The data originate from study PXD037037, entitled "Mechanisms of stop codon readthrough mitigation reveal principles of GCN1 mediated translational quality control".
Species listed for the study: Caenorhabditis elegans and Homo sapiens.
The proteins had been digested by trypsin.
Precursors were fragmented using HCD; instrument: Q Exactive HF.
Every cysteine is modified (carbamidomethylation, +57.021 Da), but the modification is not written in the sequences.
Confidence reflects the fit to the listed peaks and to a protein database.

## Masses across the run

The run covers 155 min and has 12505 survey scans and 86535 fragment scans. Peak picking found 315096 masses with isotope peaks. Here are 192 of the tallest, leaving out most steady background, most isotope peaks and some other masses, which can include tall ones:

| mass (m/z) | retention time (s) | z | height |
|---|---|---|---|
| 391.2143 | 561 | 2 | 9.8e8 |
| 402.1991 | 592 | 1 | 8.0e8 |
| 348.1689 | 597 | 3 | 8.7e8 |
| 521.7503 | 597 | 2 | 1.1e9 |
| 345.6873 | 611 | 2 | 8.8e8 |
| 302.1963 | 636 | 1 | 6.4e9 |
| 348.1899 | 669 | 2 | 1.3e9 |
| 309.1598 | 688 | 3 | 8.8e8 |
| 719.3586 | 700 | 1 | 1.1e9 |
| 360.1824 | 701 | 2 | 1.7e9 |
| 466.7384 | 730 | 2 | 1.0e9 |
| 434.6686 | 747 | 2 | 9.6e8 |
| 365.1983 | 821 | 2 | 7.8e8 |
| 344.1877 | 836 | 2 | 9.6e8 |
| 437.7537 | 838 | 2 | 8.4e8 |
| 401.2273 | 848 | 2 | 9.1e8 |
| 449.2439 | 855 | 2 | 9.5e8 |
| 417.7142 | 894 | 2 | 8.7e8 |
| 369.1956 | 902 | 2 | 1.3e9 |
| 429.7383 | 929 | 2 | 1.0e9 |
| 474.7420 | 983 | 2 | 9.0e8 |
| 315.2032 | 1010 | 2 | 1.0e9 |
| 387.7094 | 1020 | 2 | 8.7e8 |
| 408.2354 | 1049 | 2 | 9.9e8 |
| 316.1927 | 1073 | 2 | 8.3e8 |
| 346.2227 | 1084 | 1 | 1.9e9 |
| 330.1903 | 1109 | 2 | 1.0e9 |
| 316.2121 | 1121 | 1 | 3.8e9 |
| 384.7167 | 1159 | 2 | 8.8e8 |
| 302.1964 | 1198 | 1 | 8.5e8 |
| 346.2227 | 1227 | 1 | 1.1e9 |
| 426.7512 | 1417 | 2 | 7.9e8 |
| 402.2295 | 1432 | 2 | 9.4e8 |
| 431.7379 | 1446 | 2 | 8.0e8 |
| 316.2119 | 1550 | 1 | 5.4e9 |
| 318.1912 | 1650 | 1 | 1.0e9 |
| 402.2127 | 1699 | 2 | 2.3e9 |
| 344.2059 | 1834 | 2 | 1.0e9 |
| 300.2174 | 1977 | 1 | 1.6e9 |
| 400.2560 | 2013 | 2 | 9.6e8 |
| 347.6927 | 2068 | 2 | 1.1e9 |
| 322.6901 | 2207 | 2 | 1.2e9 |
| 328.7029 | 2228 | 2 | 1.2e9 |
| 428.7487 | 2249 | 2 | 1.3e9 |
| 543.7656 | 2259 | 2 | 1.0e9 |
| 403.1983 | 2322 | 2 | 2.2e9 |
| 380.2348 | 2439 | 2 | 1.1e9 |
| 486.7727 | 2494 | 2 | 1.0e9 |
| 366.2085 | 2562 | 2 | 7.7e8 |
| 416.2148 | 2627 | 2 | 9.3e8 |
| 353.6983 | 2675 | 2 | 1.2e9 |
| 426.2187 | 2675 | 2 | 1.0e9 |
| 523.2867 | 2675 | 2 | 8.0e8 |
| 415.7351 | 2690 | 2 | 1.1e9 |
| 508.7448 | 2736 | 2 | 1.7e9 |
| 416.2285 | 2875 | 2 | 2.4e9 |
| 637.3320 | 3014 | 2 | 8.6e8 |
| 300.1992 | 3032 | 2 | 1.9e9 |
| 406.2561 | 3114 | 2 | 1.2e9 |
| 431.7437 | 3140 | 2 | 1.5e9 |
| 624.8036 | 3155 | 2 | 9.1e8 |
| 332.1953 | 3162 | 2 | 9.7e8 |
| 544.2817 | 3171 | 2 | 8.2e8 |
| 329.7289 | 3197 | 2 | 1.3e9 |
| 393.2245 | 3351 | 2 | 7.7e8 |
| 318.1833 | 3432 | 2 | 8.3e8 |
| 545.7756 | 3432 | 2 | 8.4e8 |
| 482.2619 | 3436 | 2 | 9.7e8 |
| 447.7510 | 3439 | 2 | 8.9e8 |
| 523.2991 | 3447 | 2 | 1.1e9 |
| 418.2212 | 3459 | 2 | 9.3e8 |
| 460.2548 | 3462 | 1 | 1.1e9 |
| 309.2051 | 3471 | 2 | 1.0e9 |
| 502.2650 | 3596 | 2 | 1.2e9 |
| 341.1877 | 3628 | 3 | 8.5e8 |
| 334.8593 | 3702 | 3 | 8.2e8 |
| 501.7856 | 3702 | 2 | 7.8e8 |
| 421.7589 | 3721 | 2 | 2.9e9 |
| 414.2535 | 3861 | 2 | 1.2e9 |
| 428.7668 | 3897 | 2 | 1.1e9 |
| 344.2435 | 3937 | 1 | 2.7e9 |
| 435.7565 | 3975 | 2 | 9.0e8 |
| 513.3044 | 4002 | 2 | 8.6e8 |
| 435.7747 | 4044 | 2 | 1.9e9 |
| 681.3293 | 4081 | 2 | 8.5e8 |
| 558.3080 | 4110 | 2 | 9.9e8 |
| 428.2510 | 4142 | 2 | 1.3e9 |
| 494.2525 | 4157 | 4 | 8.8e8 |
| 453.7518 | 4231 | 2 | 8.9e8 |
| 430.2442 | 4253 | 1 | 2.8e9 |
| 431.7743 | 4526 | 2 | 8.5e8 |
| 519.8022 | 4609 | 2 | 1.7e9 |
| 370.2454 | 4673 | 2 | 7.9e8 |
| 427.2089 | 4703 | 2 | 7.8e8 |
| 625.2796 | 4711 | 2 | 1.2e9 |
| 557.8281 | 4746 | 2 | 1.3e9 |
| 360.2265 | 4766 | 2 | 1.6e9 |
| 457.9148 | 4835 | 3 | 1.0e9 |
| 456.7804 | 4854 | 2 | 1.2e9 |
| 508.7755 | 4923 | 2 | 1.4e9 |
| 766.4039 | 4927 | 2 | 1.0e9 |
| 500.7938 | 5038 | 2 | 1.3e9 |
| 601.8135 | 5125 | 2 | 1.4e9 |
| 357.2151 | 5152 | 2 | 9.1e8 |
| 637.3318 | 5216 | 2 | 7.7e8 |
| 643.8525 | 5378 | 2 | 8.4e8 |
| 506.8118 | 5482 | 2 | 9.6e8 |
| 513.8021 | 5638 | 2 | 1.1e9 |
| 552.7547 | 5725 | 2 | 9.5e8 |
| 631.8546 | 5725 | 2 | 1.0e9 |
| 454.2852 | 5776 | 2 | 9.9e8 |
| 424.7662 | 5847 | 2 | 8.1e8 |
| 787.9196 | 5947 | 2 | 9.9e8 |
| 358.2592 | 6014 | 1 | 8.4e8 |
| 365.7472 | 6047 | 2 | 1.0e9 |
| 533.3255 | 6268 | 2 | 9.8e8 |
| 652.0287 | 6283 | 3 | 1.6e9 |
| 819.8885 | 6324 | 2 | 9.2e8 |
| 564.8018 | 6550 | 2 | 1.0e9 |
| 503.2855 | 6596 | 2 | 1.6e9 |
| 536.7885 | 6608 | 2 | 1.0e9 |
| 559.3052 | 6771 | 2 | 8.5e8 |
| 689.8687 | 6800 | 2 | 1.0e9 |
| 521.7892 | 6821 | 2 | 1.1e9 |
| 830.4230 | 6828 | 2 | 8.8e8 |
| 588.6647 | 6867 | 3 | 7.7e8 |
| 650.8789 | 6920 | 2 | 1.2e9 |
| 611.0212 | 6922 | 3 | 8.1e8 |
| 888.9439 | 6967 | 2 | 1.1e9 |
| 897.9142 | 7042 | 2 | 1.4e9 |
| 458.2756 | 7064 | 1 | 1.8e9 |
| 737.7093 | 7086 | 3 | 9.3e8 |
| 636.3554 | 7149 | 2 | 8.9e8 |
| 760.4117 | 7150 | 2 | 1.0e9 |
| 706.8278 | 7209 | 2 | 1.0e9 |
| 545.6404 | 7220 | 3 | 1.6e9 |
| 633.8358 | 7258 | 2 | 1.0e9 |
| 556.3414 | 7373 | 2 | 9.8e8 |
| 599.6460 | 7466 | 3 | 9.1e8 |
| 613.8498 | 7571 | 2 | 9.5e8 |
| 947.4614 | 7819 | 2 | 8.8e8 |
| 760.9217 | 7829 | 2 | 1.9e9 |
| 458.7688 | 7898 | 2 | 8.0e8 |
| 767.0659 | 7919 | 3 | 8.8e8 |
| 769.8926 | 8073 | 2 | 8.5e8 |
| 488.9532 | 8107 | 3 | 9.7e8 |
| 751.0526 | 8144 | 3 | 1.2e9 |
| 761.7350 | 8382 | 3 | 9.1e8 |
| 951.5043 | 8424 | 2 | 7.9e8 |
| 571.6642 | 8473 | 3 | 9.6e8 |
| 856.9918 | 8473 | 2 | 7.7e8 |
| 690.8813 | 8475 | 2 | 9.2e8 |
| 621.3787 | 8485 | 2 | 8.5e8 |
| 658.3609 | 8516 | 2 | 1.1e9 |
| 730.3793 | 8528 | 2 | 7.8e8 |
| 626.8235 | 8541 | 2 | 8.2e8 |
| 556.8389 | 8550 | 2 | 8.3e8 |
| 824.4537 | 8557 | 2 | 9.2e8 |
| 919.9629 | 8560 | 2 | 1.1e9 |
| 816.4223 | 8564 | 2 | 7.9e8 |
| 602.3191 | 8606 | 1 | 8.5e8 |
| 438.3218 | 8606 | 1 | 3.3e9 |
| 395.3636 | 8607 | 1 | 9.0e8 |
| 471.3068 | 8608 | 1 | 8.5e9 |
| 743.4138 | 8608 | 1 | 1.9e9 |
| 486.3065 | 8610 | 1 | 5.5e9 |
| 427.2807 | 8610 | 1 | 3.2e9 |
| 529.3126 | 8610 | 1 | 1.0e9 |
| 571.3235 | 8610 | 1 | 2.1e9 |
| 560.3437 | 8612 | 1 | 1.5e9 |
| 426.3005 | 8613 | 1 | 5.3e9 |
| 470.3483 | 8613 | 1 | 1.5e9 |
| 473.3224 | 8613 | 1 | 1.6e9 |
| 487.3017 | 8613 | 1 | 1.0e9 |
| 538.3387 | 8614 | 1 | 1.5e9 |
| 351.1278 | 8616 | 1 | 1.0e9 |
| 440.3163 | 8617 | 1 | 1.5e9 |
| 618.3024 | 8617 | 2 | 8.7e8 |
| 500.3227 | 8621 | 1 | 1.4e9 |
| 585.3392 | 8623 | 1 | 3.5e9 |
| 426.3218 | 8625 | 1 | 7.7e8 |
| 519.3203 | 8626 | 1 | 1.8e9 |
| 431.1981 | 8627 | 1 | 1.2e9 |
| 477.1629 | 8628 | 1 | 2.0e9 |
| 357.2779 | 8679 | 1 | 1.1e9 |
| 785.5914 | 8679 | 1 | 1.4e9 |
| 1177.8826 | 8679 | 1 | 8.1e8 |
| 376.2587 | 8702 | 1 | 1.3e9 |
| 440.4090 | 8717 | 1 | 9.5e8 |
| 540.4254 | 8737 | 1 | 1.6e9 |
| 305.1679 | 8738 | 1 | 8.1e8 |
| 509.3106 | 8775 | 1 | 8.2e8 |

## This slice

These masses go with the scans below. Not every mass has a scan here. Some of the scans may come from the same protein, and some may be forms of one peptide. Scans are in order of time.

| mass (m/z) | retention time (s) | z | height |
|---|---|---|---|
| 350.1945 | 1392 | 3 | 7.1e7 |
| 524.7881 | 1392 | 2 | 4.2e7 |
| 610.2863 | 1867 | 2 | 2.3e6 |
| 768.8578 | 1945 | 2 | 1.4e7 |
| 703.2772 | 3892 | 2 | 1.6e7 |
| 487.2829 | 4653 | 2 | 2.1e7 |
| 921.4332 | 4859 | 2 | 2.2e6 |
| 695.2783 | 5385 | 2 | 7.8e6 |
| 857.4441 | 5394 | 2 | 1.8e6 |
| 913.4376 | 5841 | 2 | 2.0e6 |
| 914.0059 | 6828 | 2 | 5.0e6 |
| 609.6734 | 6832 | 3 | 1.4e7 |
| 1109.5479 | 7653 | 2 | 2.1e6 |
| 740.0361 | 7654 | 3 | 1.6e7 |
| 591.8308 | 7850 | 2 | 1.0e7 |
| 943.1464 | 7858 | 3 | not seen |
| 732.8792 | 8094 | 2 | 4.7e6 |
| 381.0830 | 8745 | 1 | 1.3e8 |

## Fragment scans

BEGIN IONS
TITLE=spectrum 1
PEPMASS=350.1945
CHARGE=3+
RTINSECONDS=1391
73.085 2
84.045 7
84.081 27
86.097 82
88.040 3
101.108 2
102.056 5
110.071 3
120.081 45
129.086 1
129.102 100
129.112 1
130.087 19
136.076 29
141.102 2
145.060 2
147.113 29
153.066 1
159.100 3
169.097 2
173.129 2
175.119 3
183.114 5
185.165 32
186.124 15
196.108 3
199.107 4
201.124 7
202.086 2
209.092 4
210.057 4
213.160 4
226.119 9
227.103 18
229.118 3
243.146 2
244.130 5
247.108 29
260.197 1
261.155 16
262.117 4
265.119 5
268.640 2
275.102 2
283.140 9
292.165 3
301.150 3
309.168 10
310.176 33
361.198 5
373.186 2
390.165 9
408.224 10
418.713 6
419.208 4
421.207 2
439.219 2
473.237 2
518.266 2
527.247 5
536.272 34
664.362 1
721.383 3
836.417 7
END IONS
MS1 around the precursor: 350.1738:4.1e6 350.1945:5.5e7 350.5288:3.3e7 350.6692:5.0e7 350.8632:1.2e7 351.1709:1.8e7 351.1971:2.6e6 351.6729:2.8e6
Peptide candidates: {"VIDGKPEYK": "confident, 99%"}
From: Mitochondrial 2-oxoglutarate/malate carrier protein (misc-1, P90992)
What each peak is:
  147.11 y1
  310.18 y2
  439.22 y3
  536.27 y4
  268.64 y4^2
  664.36 y5
  721.38 y6
  361.20 y6^2
  836.42 y7
  418.71 y7^2
  213.16 b2
  129.10 y1-18
  130.09 y1-17
  292.17 y2-18
  421.21 y3-18
  518.27 y4-18
  185.17 a2
  186.12 internal-GK
  199.11 internal-PE-28
  201.12 internal-ID-28
  209.09 internal-PE-18
  227.10 internal-PE
  229.12 internal-ID
  301.15 internal-DGK
  390.17 internal-PEY
  84.05 E-18 immonium
  84.08 K-17 immonium
  86.10 L/I immonium
  88.04 D immonium
  101.11 K immonium
  102.06 E immonium
  136.08 Y immonium

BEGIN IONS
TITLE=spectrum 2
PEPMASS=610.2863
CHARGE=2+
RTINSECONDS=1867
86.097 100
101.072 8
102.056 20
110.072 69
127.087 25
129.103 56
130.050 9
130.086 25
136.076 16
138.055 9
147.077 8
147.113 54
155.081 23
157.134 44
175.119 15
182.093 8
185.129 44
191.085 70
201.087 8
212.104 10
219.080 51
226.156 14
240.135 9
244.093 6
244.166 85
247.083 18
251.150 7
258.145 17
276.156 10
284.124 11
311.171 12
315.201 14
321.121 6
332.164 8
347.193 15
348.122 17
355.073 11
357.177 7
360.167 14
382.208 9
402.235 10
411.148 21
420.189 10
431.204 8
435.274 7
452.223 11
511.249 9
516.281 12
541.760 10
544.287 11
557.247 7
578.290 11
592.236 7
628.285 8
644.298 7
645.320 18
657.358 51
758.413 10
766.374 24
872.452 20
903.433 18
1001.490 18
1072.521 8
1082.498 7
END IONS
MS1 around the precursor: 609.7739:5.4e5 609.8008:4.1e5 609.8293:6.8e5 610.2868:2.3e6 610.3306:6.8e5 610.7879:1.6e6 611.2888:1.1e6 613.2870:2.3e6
Peptide candidates: {"M[Oxidation]AENLENSAPK": "confident, 99%"}
From: ER membrane protein complex subunit 1 (emc-1, H2L0C0)
What each peak is:
  147.11 y1
  244.17 y2
  315.20 y3
  402.24 y4
  516.28 y5
  645.32 y6
  758.41 y7
  872.45 y8
  1001.49 y9
  1072.52 y10
  219.08 b2
  348.12 b3
  129.10 y1-18
  130.09 y1-17
  226.16 y2-18
  628.29 y6-17
  155.08 b2-64
  284.12 b3-64
  511.25 b5-64
  557.25 b5-18
  191.09 a2
  578.29 prec-64^2
  201.09 internal-AE
  244.09 internal-EN
  357.18 internal-ENL
  86.10 L/I immonium
  102.06 E immonium

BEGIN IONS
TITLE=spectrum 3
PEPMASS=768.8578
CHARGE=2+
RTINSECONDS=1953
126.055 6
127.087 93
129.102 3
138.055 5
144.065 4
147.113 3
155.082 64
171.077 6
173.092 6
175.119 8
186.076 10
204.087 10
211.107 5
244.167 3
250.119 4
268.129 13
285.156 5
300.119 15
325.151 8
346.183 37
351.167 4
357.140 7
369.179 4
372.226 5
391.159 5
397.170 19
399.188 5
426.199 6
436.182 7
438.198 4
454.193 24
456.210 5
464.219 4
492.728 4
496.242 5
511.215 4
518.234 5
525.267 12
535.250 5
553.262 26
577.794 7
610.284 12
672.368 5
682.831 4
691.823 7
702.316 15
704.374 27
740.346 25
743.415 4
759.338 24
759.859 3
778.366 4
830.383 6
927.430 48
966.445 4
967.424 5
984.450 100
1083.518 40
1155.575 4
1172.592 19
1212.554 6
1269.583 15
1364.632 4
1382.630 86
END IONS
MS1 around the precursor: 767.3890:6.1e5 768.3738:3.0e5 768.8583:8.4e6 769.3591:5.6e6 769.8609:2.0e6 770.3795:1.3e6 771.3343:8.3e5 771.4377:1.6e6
Peptide candidates: {"GPP[Oxidation]GEVGPAGPSGDNGR": "fairly confident, 90%"}
From: Nematode cuticle collagen N-terminal domain-containing protein (col-140, Q19813)
What each peak is:
  175.12 y1
  346.18 y3
  518.23 y5
  702.32 y7
  759.34 y8
  830.38 y9
  927.43 y10
  464.22 y10^2
  984.45 y11
  492.73 y11^2
  1083.52 y12
  1212.55 y13
  1269.58 y14
  1382.63 y15
  691.82 y15^2
  740.35 y16^2
  155.08 b2
  268.13 b3
  325.15 b4
  454.19 b5
  553.26 b6
  610.28 b7
  778.37 b9
  966.45 y11-18
  967.42 y11-17
  1364.63 y15-18
  250.12 b3-18
  436.18 b5-18
  535.25 b6-18
  127.09 a2
  426.20 a5
  525.27 a6
  171.08 internal-P[Oxidation]G
  211.11 internal-PP[Oxidation]
  300.12 internal-P[Oxidation]GE
  357.14 internal-PSGD
  397.17 internal-PP[Oxidation]GE
  399.19 internal-P[Oxidation]GEV
  456.21 internal-P[Oxidation]GEVG
  496.24 internal-PP[Oxidation]GEV

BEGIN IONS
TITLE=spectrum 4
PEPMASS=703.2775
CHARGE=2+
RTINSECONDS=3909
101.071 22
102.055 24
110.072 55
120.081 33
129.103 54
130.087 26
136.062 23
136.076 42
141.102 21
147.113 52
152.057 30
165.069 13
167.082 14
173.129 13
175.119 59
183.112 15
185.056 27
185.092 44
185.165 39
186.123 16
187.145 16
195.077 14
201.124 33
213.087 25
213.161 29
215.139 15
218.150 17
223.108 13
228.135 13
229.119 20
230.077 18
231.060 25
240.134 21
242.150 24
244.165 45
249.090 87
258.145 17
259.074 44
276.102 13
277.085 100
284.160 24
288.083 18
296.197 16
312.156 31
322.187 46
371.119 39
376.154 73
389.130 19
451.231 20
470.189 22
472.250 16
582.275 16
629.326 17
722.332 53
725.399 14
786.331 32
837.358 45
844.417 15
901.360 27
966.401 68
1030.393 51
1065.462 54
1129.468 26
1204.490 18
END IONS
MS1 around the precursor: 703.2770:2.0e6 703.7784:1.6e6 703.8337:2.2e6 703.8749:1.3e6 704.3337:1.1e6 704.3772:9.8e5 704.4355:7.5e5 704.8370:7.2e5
Peptide candidates: {"M[Oxidation]EVEDGM[Oxidation]MEFR": "fairly confident, 90%", "M[Oxidation]EVEDGMM[Oxidation]EFR": "doubtful, 5%"}
From: Nematode cuticle collagen N-terminal domain-containing protein (col-140, Q19813)
What each peak is under the best match:
  175.12 y1
  322.19 y2
  451.23 y3
  582.28 y4
  786.33 y6
  901.36 y7
  1030.39 y8
  1129.47 y9
  277.09 b2
  376.15 b3
  722.33 y6-64
  837.36 y7-64
  966.40 y8-64
  1065.46 y9-64
  213.09 b2-64
  259.07 b2-18
  312.16 b3-64
  249.09 a2
  102.06 E immonium
  120.08 F immonium

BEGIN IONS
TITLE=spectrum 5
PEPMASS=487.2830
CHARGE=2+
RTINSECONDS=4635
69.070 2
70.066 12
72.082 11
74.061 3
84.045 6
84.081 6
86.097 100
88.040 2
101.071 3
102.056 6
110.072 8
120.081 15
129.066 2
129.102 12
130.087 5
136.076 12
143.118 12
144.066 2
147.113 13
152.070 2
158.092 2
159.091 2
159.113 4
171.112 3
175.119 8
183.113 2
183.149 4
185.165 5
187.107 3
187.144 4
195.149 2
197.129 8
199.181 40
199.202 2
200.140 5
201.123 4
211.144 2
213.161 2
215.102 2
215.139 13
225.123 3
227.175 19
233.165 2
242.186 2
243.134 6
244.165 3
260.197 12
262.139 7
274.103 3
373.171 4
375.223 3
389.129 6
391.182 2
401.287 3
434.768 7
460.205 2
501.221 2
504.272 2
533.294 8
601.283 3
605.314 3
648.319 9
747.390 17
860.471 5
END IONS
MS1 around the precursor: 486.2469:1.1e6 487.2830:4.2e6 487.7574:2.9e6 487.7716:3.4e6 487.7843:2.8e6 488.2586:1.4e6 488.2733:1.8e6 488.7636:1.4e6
Peptide candidates: {"ILVDGTDLK": "confident, 99%"}
From: ABC transmembrane type-1 domain-containing protein (haf-3, O17895)
What each peak is:
  147.11 y1
  260.20 y2
  375.22 y3
  533.29 y5
  648.32 y6
  747.39 y7
  860.47 y8
  227.18 b2
  129.10 y1-18
  130.09 y1-17
  242.19 y2-18
  199.18 a2
  185.17 internal-LV-28
  187.11 internal-VD-28
  213.16 internal-LV
  215.10 internal-VD
  274.10 internal-DGT
  373.17 internal-VDGT
  389.13 internal-DGTD
  72.08 V immonium
  74.06 T immonium
  84.08 K-17 immonium
  86.10 L/I immonium
  88.04 D immonium

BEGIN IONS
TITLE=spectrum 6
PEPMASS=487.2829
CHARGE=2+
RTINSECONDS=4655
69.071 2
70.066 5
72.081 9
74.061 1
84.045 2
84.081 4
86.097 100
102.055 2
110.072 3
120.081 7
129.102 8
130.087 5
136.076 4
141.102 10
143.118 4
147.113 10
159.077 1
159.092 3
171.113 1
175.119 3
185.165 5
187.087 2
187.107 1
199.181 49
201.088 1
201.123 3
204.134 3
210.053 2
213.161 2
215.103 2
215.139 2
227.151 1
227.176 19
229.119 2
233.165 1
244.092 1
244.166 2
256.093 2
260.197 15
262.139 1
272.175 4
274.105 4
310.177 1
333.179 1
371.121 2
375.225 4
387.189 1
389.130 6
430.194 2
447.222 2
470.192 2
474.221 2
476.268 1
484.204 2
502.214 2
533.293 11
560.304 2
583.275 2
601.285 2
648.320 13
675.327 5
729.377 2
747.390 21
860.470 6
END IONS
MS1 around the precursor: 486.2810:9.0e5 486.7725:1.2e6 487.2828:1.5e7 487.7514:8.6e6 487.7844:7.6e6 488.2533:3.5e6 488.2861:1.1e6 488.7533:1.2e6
The same precursor as scan 5 and at about the same time. Recurring here: that scan's b2, y1, y2, y3, y5, y6, y7 and y8.
Peptide candidates: {"ILVDGTDLK": "confident, 99%"}
From: ABC transmembrane type-1 domain-containing protein (haf-3, O17895)
What each peak is:
  147.11 y1
  260.20 y2
  375.23 y3
  476.27 y4
  533.29 y5
  648.32 y6
  747.39 y7
  860.47 y8
  227.18 b2
  129.10 y1-18
  130.09 y1-17
  729.38 y7-18
  199.18 a2
  159.08 internal-GT
  185.17 internal-LV-28
  187.11 internal-VD-28
  201.12 internal-DL-28
  213.16 internal-LV
  215.10 internal-VD
  229.12 internal-DL
  256.09 internal-DGT-18
  274.11 internal-DGT
  387.19 internal-GTDL
  389.13 internal-DGTD
  72.08 V immonium
  74.06 T immonium
  84.08 K-17 immonium
  86.10 L/I immonium

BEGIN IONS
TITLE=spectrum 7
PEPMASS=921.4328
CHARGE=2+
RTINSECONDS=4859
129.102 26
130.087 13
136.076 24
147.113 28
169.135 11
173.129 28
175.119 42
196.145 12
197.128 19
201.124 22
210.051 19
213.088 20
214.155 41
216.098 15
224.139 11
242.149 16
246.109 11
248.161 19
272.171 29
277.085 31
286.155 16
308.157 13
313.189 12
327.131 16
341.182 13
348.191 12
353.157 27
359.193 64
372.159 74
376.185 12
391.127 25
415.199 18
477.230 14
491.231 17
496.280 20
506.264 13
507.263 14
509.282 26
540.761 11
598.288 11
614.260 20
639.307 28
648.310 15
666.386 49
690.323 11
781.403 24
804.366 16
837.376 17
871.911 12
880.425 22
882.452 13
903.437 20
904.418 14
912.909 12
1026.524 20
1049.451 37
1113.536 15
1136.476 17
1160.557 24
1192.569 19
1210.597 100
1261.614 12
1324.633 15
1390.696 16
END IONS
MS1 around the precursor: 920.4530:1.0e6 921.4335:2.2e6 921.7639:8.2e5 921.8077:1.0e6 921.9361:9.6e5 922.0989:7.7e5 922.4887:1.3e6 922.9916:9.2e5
Peptide candidates: {"QIM[Oxidation]ENPSGSTN[Deamidated]GLTFTK": "confident, 99%"}
From: ER membrane protein complex subunit 1 (emc-1, H2L0C0)
What each peak is:
  147.11 y1
  248.16 y2
  496.28 y4
  666.39 y6
  781.40 y7
  882.45 y8
  1026.52 y10
  1113.54 y11
  1210.60 y12
  1324.63 y13
  242.15 b2
  129.10 y1-18
  130.09 y1-17
  1192.57 y12-18
  224.14 b2-18
  372.16 b3-17
  614.26 b5-18
  214.16 a2
  912.91 prec-17^2
  246.11 internal-GST
  391.13 internal-M[Oxidation]EN

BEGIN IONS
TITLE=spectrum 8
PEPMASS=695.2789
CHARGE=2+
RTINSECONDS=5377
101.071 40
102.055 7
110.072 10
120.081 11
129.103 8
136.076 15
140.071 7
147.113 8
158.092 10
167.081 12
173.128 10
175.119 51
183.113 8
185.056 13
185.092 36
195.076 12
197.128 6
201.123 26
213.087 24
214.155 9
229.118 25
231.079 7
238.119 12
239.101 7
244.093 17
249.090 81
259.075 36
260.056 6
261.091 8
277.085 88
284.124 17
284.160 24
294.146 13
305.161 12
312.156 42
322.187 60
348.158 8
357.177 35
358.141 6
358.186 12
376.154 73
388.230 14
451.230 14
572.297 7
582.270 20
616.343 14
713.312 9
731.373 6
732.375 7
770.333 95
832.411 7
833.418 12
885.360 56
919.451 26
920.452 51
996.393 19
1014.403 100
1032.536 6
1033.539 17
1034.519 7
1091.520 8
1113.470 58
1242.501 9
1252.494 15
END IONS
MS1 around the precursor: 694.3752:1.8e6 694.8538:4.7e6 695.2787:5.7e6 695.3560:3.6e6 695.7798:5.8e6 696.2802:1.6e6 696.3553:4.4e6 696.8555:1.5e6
Against scan 4, the neutral mass is about 16.00 Da lighter. Shared peaks include scan 4's b2, b3, y1, y2, y3 and y4. Shifted by that mass: that scan's y6 to 770.33, y7 to 885.36, y8 to 1014.40, y9 to 1113.47.
Peptide candidates: {"M[Oxidation]EVEDGMMEFR": "confident, 99%"}
From: Nematode cuticle collagen N-terminal domain-containing protein (col-140, Q19813)
What each peak is:
  175.12 y1
  322.19 y2
  451.23 y3
  582.27 y4
  713.31 y5
  770.33 y6
  885.36 y7
  1014.40 y8
  1113.47 y9
  277.09 b2
  376.15 b3
  158.09 y1-17
  305.16 y2-17
  996.39 y8-18
  213.09 b2-64
  259.08 b2-18
  312.16 b3-64
  358.14 b3-18
  249.09 a2
  348.16 a3
  201.12 internal-EV-28
  229.12 internal-EV
  261.09 internal-ME
  102.06 E immonium
  120.08 F immonium

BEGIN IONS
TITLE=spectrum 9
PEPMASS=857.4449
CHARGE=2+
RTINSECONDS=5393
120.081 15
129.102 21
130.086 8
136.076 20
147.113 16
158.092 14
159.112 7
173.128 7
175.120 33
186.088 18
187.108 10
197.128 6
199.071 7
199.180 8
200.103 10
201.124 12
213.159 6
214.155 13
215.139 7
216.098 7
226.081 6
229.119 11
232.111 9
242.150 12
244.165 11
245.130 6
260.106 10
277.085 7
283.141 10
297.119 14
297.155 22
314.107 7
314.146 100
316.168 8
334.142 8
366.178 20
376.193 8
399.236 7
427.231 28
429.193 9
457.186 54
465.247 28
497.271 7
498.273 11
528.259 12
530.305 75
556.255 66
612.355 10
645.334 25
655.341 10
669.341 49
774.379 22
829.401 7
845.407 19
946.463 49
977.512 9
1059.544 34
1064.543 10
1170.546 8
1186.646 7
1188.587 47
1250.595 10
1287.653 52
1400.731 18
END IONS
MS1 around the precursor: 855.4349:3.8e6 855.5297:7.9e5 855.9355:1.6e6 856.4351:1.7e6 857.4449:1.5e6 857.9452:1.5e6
Peptide candidates: {"NAQIVEITAEN[Deamidated]GAQVR": "confident, 99%"}
From: ER membrane protein complex subunit 1 (emc-1, H2L0C0)
What each peak is:
  175.12 y1
  530.31 y5
  645.33 y6
  774.38 y7
  845.41 y8
  946.46 y9
  1059.54 y10
  1188.59 y11
  1287.65 y12
  1400.73 y13
  186.09 b2
  314.15 b3
  427.23 b4
  655.34 b6
  297.12 b3-17
  158.09 a2
  399.24 a4
  197.13 internal-IT-18
  200.10 internal-AQ
  201.12 internal-VE-28
  213.16 internal-IV
  214.16 internal-QI-28
  215.14 internal-IT
  229.12 internal-VE
  242.15 internal-QI

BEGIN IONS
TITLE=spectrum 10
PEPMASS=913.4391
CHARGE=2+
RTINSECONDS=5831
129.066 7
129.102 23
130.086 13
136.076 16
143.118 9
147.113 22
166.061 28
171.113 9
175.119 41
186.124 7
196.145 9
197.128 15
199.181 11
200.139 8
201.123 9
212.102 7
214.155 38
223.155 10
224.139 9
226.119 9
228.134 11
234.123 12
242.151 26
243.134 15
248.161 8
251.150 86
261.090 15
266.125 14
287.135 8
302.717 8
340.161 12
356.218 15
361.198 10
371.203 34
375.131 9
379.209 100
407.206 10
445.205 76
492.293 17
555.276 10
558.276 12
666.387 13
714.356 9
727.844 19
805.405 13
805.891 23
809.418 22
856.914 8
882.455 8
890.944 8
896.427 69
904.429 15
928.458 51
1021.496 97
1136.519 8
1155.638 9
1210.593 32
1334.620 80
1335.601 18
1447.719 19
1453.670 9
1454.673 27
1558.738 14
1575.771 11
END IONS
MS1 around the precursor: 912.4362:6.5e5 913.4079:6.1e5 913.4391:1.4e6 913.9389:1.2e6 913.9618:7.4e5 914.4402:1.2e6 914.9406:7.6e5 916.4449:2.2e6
Against scan 7, the neutral mass is about 15.99 Da lighter. Recurring here: scan 7's b2, y1, y2, y6, y8 and y12.
Peptide candidates: {"QIMENPSGSTN[Deamidated]GLTFTK": "fairly confident, 85%", "none of these": "doubtful, 15%"}
From: ER membrane protein complex subunit 1 (emc-1, H2L0C0)
What each peak is:
  147.11 y1
  248.16 y2
  666.39 y6
  882.46 y8
  1210.59 y12
  1453.67 y14
  242.15 b2
  129.10 y1-18
  130.09 y1-17
  224.14 b2-18
  214.16 a2
  904.43 prec-18^2

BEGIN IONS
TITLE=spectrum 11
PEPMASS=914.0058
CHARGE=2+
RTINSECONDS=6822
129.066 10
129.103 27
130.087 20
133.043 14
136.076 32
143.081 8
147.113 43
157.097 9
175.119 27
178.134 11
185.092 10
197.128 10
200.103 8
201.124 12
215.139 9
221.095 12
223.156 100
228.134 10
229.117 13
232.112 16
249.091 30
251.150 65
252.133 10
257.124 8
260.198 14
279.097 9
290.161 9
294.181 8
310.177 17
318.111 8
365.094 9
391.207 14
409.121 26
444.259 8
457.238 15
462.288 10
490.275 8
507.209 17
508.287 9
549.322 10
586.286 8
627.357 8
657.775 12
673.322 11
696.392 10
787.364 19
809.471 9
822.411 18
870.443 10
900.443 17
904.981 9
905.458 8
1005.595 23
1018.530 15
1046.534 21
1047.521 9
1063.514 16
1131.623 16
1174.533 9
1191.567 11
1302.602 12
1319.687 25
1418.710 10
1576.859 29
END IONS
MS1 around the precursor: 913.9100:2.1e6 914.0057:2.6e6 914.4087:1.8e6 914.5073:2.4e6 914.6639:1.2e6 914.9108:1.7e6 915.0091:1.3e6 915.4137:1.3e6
Peptide candidates: {"HIGTVGQEPVLFSTTIK": "confident, 99%"}
From: ABC transmembrane type-1 domain-containing protein (haf-3, O17895)
What each peak is:
  147.11 y1
  260.20 y2
  462.29 y4
  549.32 y5
  696.39 y6
  809.47 y7
  1005.60 y9
  1576.86 y15
  251.15 b2
  508.29 b5
  822.41 b8
  1018.53 b10
  1131.62 b11
  129.10 y1-18
  130.09 y1-17
  290.16 b3-18
  391.21 b4-18
  490.28 b5-18
  223.16 a2
  157.10 internal-VG
  197.13 internal-PV
  201.12 internal-TV
  215.14 internal-TI

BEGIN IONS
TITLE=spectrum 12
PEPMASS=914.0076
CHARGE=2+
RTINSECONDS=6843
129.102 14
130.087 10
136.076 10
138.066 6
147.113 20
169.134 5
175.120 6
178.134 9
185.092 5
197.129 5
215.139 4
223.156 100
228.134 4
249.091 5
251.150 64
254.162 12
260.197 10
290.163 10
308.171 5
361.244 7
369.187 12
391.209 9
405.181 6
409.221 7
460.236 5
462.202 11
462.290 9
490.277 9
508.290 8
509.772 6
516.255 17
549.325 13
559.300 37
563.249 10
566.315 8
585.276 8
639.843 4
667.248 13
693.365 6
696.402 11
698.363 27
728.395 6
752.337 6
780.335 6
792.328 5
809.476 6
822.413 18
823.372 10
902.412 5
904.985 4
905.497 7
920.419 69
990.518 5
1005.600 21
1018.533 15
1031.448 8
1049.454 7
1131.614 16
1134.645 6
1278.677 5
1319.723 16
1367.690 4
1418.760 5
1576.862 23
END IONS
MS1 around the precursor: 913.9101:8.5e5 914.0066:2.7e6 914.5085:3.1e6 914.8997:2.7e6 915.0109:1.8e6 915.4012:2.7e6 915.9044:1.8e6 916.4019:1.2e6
Same precursor as scan 11 and at about the same time. The peaks in common include scan 11's y1, y2, y4, y5, y6, y7, y9 and y15.
Peptide candidates: {"HIGTVGQEPVLFSTTIK": "confident, 99%"}
From: ABC transmembrane type-1 domain-containing protein (haf-3, O17895)
What each peak is:
  147.11 y1
  260.20 y2
  361.24 y3
  462.29 y4
  549.33 y5
  696.40 y6
  809.48 y7
  1005.60 y9
  1134.65 y10
  1319.72 y12
  1576.86 y15
  251.15 b2
  308.17 b3
  409.22 b4
  508.29 b5
  693.37 b7
  822.41 b8
  460.24 b9^2
  1018.53 b10
  509.77 b10^2
  1131.61 b11
  566.32 b11^2
  1278.68 b12
  639.84 b12^2
  129.10 y1-18
  130.09 y1-17
  290.16 b3-18
  391.21 b4-18
  490.28 b5-18
  223.16 a2
  905.50 prec-17^2
  169.13 internal-PV-28
  197.13 internal-PV
  215.14 internal-TI

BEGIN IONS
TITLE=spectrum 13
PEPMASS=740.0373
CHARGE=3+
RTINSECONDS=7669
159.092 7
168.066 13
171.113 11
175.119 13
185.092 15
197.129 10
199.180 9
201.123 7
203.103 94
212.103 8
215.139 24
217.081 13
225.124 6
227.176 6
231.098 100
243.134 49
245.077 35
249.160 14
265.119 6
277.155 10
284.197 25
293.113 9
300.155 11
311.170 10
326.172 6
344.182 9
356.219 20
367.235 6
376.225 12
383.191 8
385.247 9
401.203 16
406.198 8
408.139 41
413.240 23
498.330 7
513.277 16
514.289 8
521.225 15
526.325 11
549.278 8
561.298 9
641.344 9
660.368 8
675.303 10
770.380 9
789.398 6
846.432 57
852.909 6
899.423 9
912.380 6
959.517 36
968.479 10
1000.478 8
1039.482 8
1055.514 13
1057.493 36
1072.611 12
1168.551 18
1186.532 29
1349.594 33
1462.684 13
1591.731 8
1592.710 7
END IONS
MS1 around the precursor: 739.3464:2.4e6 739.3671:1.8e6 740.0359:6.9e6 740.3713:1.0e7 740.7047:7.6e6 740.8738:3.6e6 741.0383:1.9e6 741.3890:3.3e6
Peptide candidates: {"TELGIIELYEGTEEQHTQK": "confident, 99%"}
From: ER membrane protein complex subunit 1 (emc-1, H2L0C0)
What each peak is:
  513.28 y4
  641.34 y5
  770.38 y6
  899.42 y7
  1000.48 y8
  1057.49 y9
  1186.53 y10
  1349.59 y11
  675.30 y11^2
  1462.68 y12
  1591.73 y13
  852.91 y14^2
  231.10 b2
  344.18 b3
  401.20 b4
  514.29 b5
  1039.48 y9-18
  326.17 b3-18
  383.19 b4-18
  203.10 a2
  171.11 internal-LG
  199.18 internal-II-28
  215.14 internal-EL-28
  225.12 internal-EL-18
  227.18 internal-II
  243.13 internal-EL
  249.16 internal-LY-28
  265.12 internal-YE-28
  277.16 internal-LY
  284.20 internal-LGI
  293.11 internal-YE
  300.16 internal-ELG
  356.22 internal-IIE
  406.20 internal-ELY
  413.24 internal-ELGI

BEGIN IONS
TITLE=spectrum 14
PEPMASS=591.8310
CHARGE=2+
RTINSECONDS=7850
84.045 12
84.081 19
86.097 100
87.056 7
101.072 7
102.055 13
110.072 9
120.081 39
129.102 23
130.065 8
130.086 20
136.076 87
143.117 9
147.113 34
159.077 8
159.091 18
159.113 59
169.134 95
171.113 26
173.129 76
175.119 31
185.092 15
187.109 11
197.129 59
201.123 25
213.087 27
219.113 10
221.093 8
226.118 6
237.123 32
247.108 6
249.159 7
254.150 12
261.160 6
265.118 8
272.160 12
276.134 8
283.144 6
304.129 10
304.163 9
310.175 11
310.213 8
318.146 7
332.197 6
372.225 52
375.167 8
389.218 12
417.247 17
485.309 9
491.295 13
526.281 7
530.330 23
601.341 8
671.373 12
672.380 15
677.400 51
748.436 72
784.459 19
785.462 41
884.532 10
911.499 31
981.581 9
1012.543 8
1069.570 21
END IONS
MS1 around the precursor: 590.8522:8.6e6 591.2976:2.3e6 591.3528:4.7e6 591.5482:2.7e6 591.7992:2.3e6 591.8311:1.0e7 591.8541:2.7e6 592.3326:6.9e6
Peptide candidates: {"LGTYAFLLER": "confident, 99%"}
From: Mitochondrial 2-oxoglutarate/malate carrier protein (misc-1, P90992)
What each peak is:
  175.12 y1
  304.16 y2
  417.25 y3
  530.33 y4
  677.40 y5
  748.44 y6
  911.50 y7
  1012.54 y8
  1069.57 y9
  171.11 b2
  272.16 b3
  526.28 y9-18^2
  254.15 b3-18
  143.12 a2
  332.20 internal-AFL
  84.05 E-18 immonium
  86.10 L/I immonium
  102.06 E immonium
  120.08 F immonium
  136.08 Y immonium

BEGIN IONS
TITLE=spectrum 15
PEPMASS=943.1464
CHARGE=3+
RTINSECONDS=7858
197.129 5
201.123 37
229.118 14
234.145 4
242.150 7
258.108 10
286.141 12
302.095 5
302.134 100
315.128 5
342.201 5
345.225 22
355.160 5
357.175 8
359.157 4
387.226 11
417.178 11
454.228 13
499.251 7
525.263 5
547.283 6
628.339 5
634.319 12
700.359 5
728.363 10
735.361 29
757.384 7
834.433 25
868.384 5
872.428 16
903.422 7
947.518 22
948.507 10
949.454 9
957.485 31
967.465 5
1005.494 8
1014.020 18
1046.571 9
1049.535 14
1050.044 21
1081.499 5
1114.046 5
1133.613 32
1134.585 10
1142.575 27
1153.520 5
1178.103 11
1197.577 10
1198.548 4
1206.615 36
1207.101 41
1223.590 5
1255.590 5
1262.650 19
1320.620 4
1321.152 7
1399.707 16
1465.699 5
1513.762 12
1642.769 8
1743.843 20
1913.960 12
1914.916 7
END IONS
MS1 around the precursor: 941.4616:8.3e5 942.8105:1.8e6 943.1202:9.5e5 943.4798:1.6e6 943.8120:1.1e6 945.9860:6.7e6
Peptide candidates: {"SVDIGAGEALGITENHESVIVTSSDAVR isolated at M+1": "confident, 99%"}
From: ER membrane protein complex subunit 1 (emc-1, H2L0C0)
What each peak is:
  345.23 y3
  547.28 y5
  634.32 y6
  735.36 y7
  834.43 y8
  947.52 y9
  1046.57 y10
  1133.61 y11
  1262.65 y12
  1399.71 y13
  700.36 y13^2
  1513.76 y14
  757.38 y14^2
  1743.84 y16
  872.43 y16^2
  1913.96 y18
  957.49 y18^2
  1014.02 y19^2
  1049.54 y20^2
  1114.05 y21^2
  1142.58 y22^2
  1178.10 y23^2
  1206.62 y24^2
  302.13 b3
  1005.49 y19-17^2
  1197.58 y24-18^2
  454.23 b5-18
  525.26 b6-18
  201.12 internal-VT
  229.12 internal-DI
  242.15 internal-IGA
  258.11 internal-AGE
  286.14 internal-DIG
  315.13 internal-GAGE
  357.18 internal-DIGA
  1050.04 y20^2 iso1

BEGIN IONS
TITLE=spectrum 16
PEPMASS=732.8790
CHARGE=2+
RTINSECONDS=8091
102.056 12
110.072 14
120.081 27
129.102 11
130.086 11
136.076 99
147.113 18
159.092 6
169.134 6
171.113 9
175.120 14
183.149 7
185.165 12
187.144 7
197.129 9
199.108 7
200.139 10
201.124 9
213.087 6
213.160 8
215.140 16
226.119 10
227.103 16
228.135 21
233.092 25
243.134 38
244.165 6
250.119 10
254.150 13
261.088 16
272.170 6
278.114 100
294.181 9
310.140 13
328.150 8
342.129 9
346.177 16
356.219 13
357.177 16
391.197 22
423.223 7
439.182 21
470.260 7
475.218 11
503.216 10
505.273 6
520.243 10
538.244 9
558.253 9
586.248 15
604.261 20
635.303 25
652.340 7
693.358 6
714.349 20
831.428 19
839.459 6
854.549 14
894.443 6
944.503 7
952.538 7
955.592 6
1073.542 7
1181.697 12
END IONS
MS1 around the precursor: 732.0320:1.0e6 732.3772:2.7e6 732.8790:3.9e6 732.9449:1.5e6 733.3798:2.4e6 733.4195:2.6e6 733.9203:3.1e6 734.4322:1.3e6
Peptide candidates: {"YNLELVPPDEFK isolated at M+1": "confident, 99%"}
From: Protein lin-61 (lin-61, B2D6M2)
What each peak is:
  147.11 y1
  294.18 y2
  423.22 y3
  538.24 y4
  635.30 y5
  831.43 y7
  944.50 y8
  1073.54 y9
  278.11 b2
  391.20 b3
  520.24 b4
  129.10 y1-18
  130.09 y1-17
  714.35 y6-18
  261.09 b2-17
  503.22 b4-17
  250.12 a2
  169.13 internal-VP-28
  185.17 internal-LV-28
  197.13 internal-VP
  200.14 internal-NL-28
  213.09 internal-PD
  213.16 internal-LV
  215.14 internal-LE-28
  228.14 internal-NL
  243.13 internal-LE
  310.14 internal-PPD
  342.13 internal-PDE
  356.22 internal-LEL
  357.18 internal-NLE
  439.18 internal-PPDE
  470.26 internal-NLEL
  586.25 internal-PPDEF
  102.06 E immonium
  120.08 F immonium
  136.08 Y immonium

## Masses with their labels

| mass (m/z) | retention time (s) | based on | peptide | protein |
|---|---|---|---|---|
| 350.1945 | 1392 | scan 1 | VIDGKPEYK | misc-1 |
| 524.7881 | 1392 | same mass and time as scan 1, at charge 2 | VIDGKPEYK | misc-1 |
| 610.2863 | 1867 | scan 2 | M[Oxidation]AENLENSAPK | emc-1 |
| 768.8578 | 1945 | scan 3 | GPP[Oxidation]GEVGPAGPSGDNGR | col-140 |
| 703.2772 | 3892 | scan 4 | M[Oxidation]EVEDGM[Oxidation]MEFR (site uncertain) | col-140 |
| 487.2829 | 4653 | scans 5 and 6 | ILVDGTDLK | haf-3 |
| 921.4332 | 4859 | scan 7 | QIM[Oxidation]ENPSGSTN[Deamidated]GLTFTK | emc-1 |
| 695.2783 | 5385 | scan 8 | M[Oxidation]EVEDGMMEFR | col-140 |
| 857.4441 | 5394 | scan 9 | NAQIVEITAEN[Deamidated]GAQVR | emc-1 |
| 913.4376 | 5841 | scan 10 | QIMENPSGSTN[Deamidated]GLTFTK | emc-1 |
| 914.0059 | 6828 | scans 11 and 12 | HIGTVGQEPVLFSTTIK | haf-3 |
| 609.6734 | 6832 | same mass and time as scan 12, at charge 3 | HIGTVGQEPVLFSTTIK | haf-3 |
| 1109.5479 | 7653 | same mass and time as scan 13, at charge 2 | TELGIIELYEGTEEQHTQK | emc-1 |
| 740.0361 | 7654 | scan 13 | TELGIIELYEGTEEQHTQK | emc-1 |
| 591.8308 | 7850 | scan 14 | LGTYAFLLER | misc-1 |
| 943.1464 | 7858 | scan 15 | SVDIGAGEALGITENHESVIVTSSDAVR isolated at M+1 | emc-1 |
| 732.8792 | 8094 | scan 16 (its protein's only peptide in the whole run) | YNLELVPPDEFK isolated at M+1 | lin-61 (rests on one peptide) |
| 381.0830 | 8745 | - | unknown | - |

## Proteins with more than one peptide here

- Scans 1 and 14: 2 peptides of Mitochondrial 2-oxoglutarate/malate carrier protein (misc-1, P90992). These scans cover residues 86-95 and 238-246 of its 306 residues.
- Scans 2, 7, 9, 10, 13 and 15: 5 peptides of ER membrane protein complex subunit 1 (emc-1, H2L0C0). These scans cover residues 74-90, 269-284, 286-313, 330-340 and 753-771 of its 946 residues.
- Scans 3, 4 and 8: 2 peptides of Nematode cuticle collagen N-terminal domain-containing protein (col-140, Q19813). These scans cover residues 35-45 and 154-170 of its 289 residues.
- Scans 5, 6, 11 and 12: 2 peptides of ABC transmembrane type-1 domain-containing protein (haf-3, O17895). These scans cover residues 472-480 and 490-506 of its 666 residues.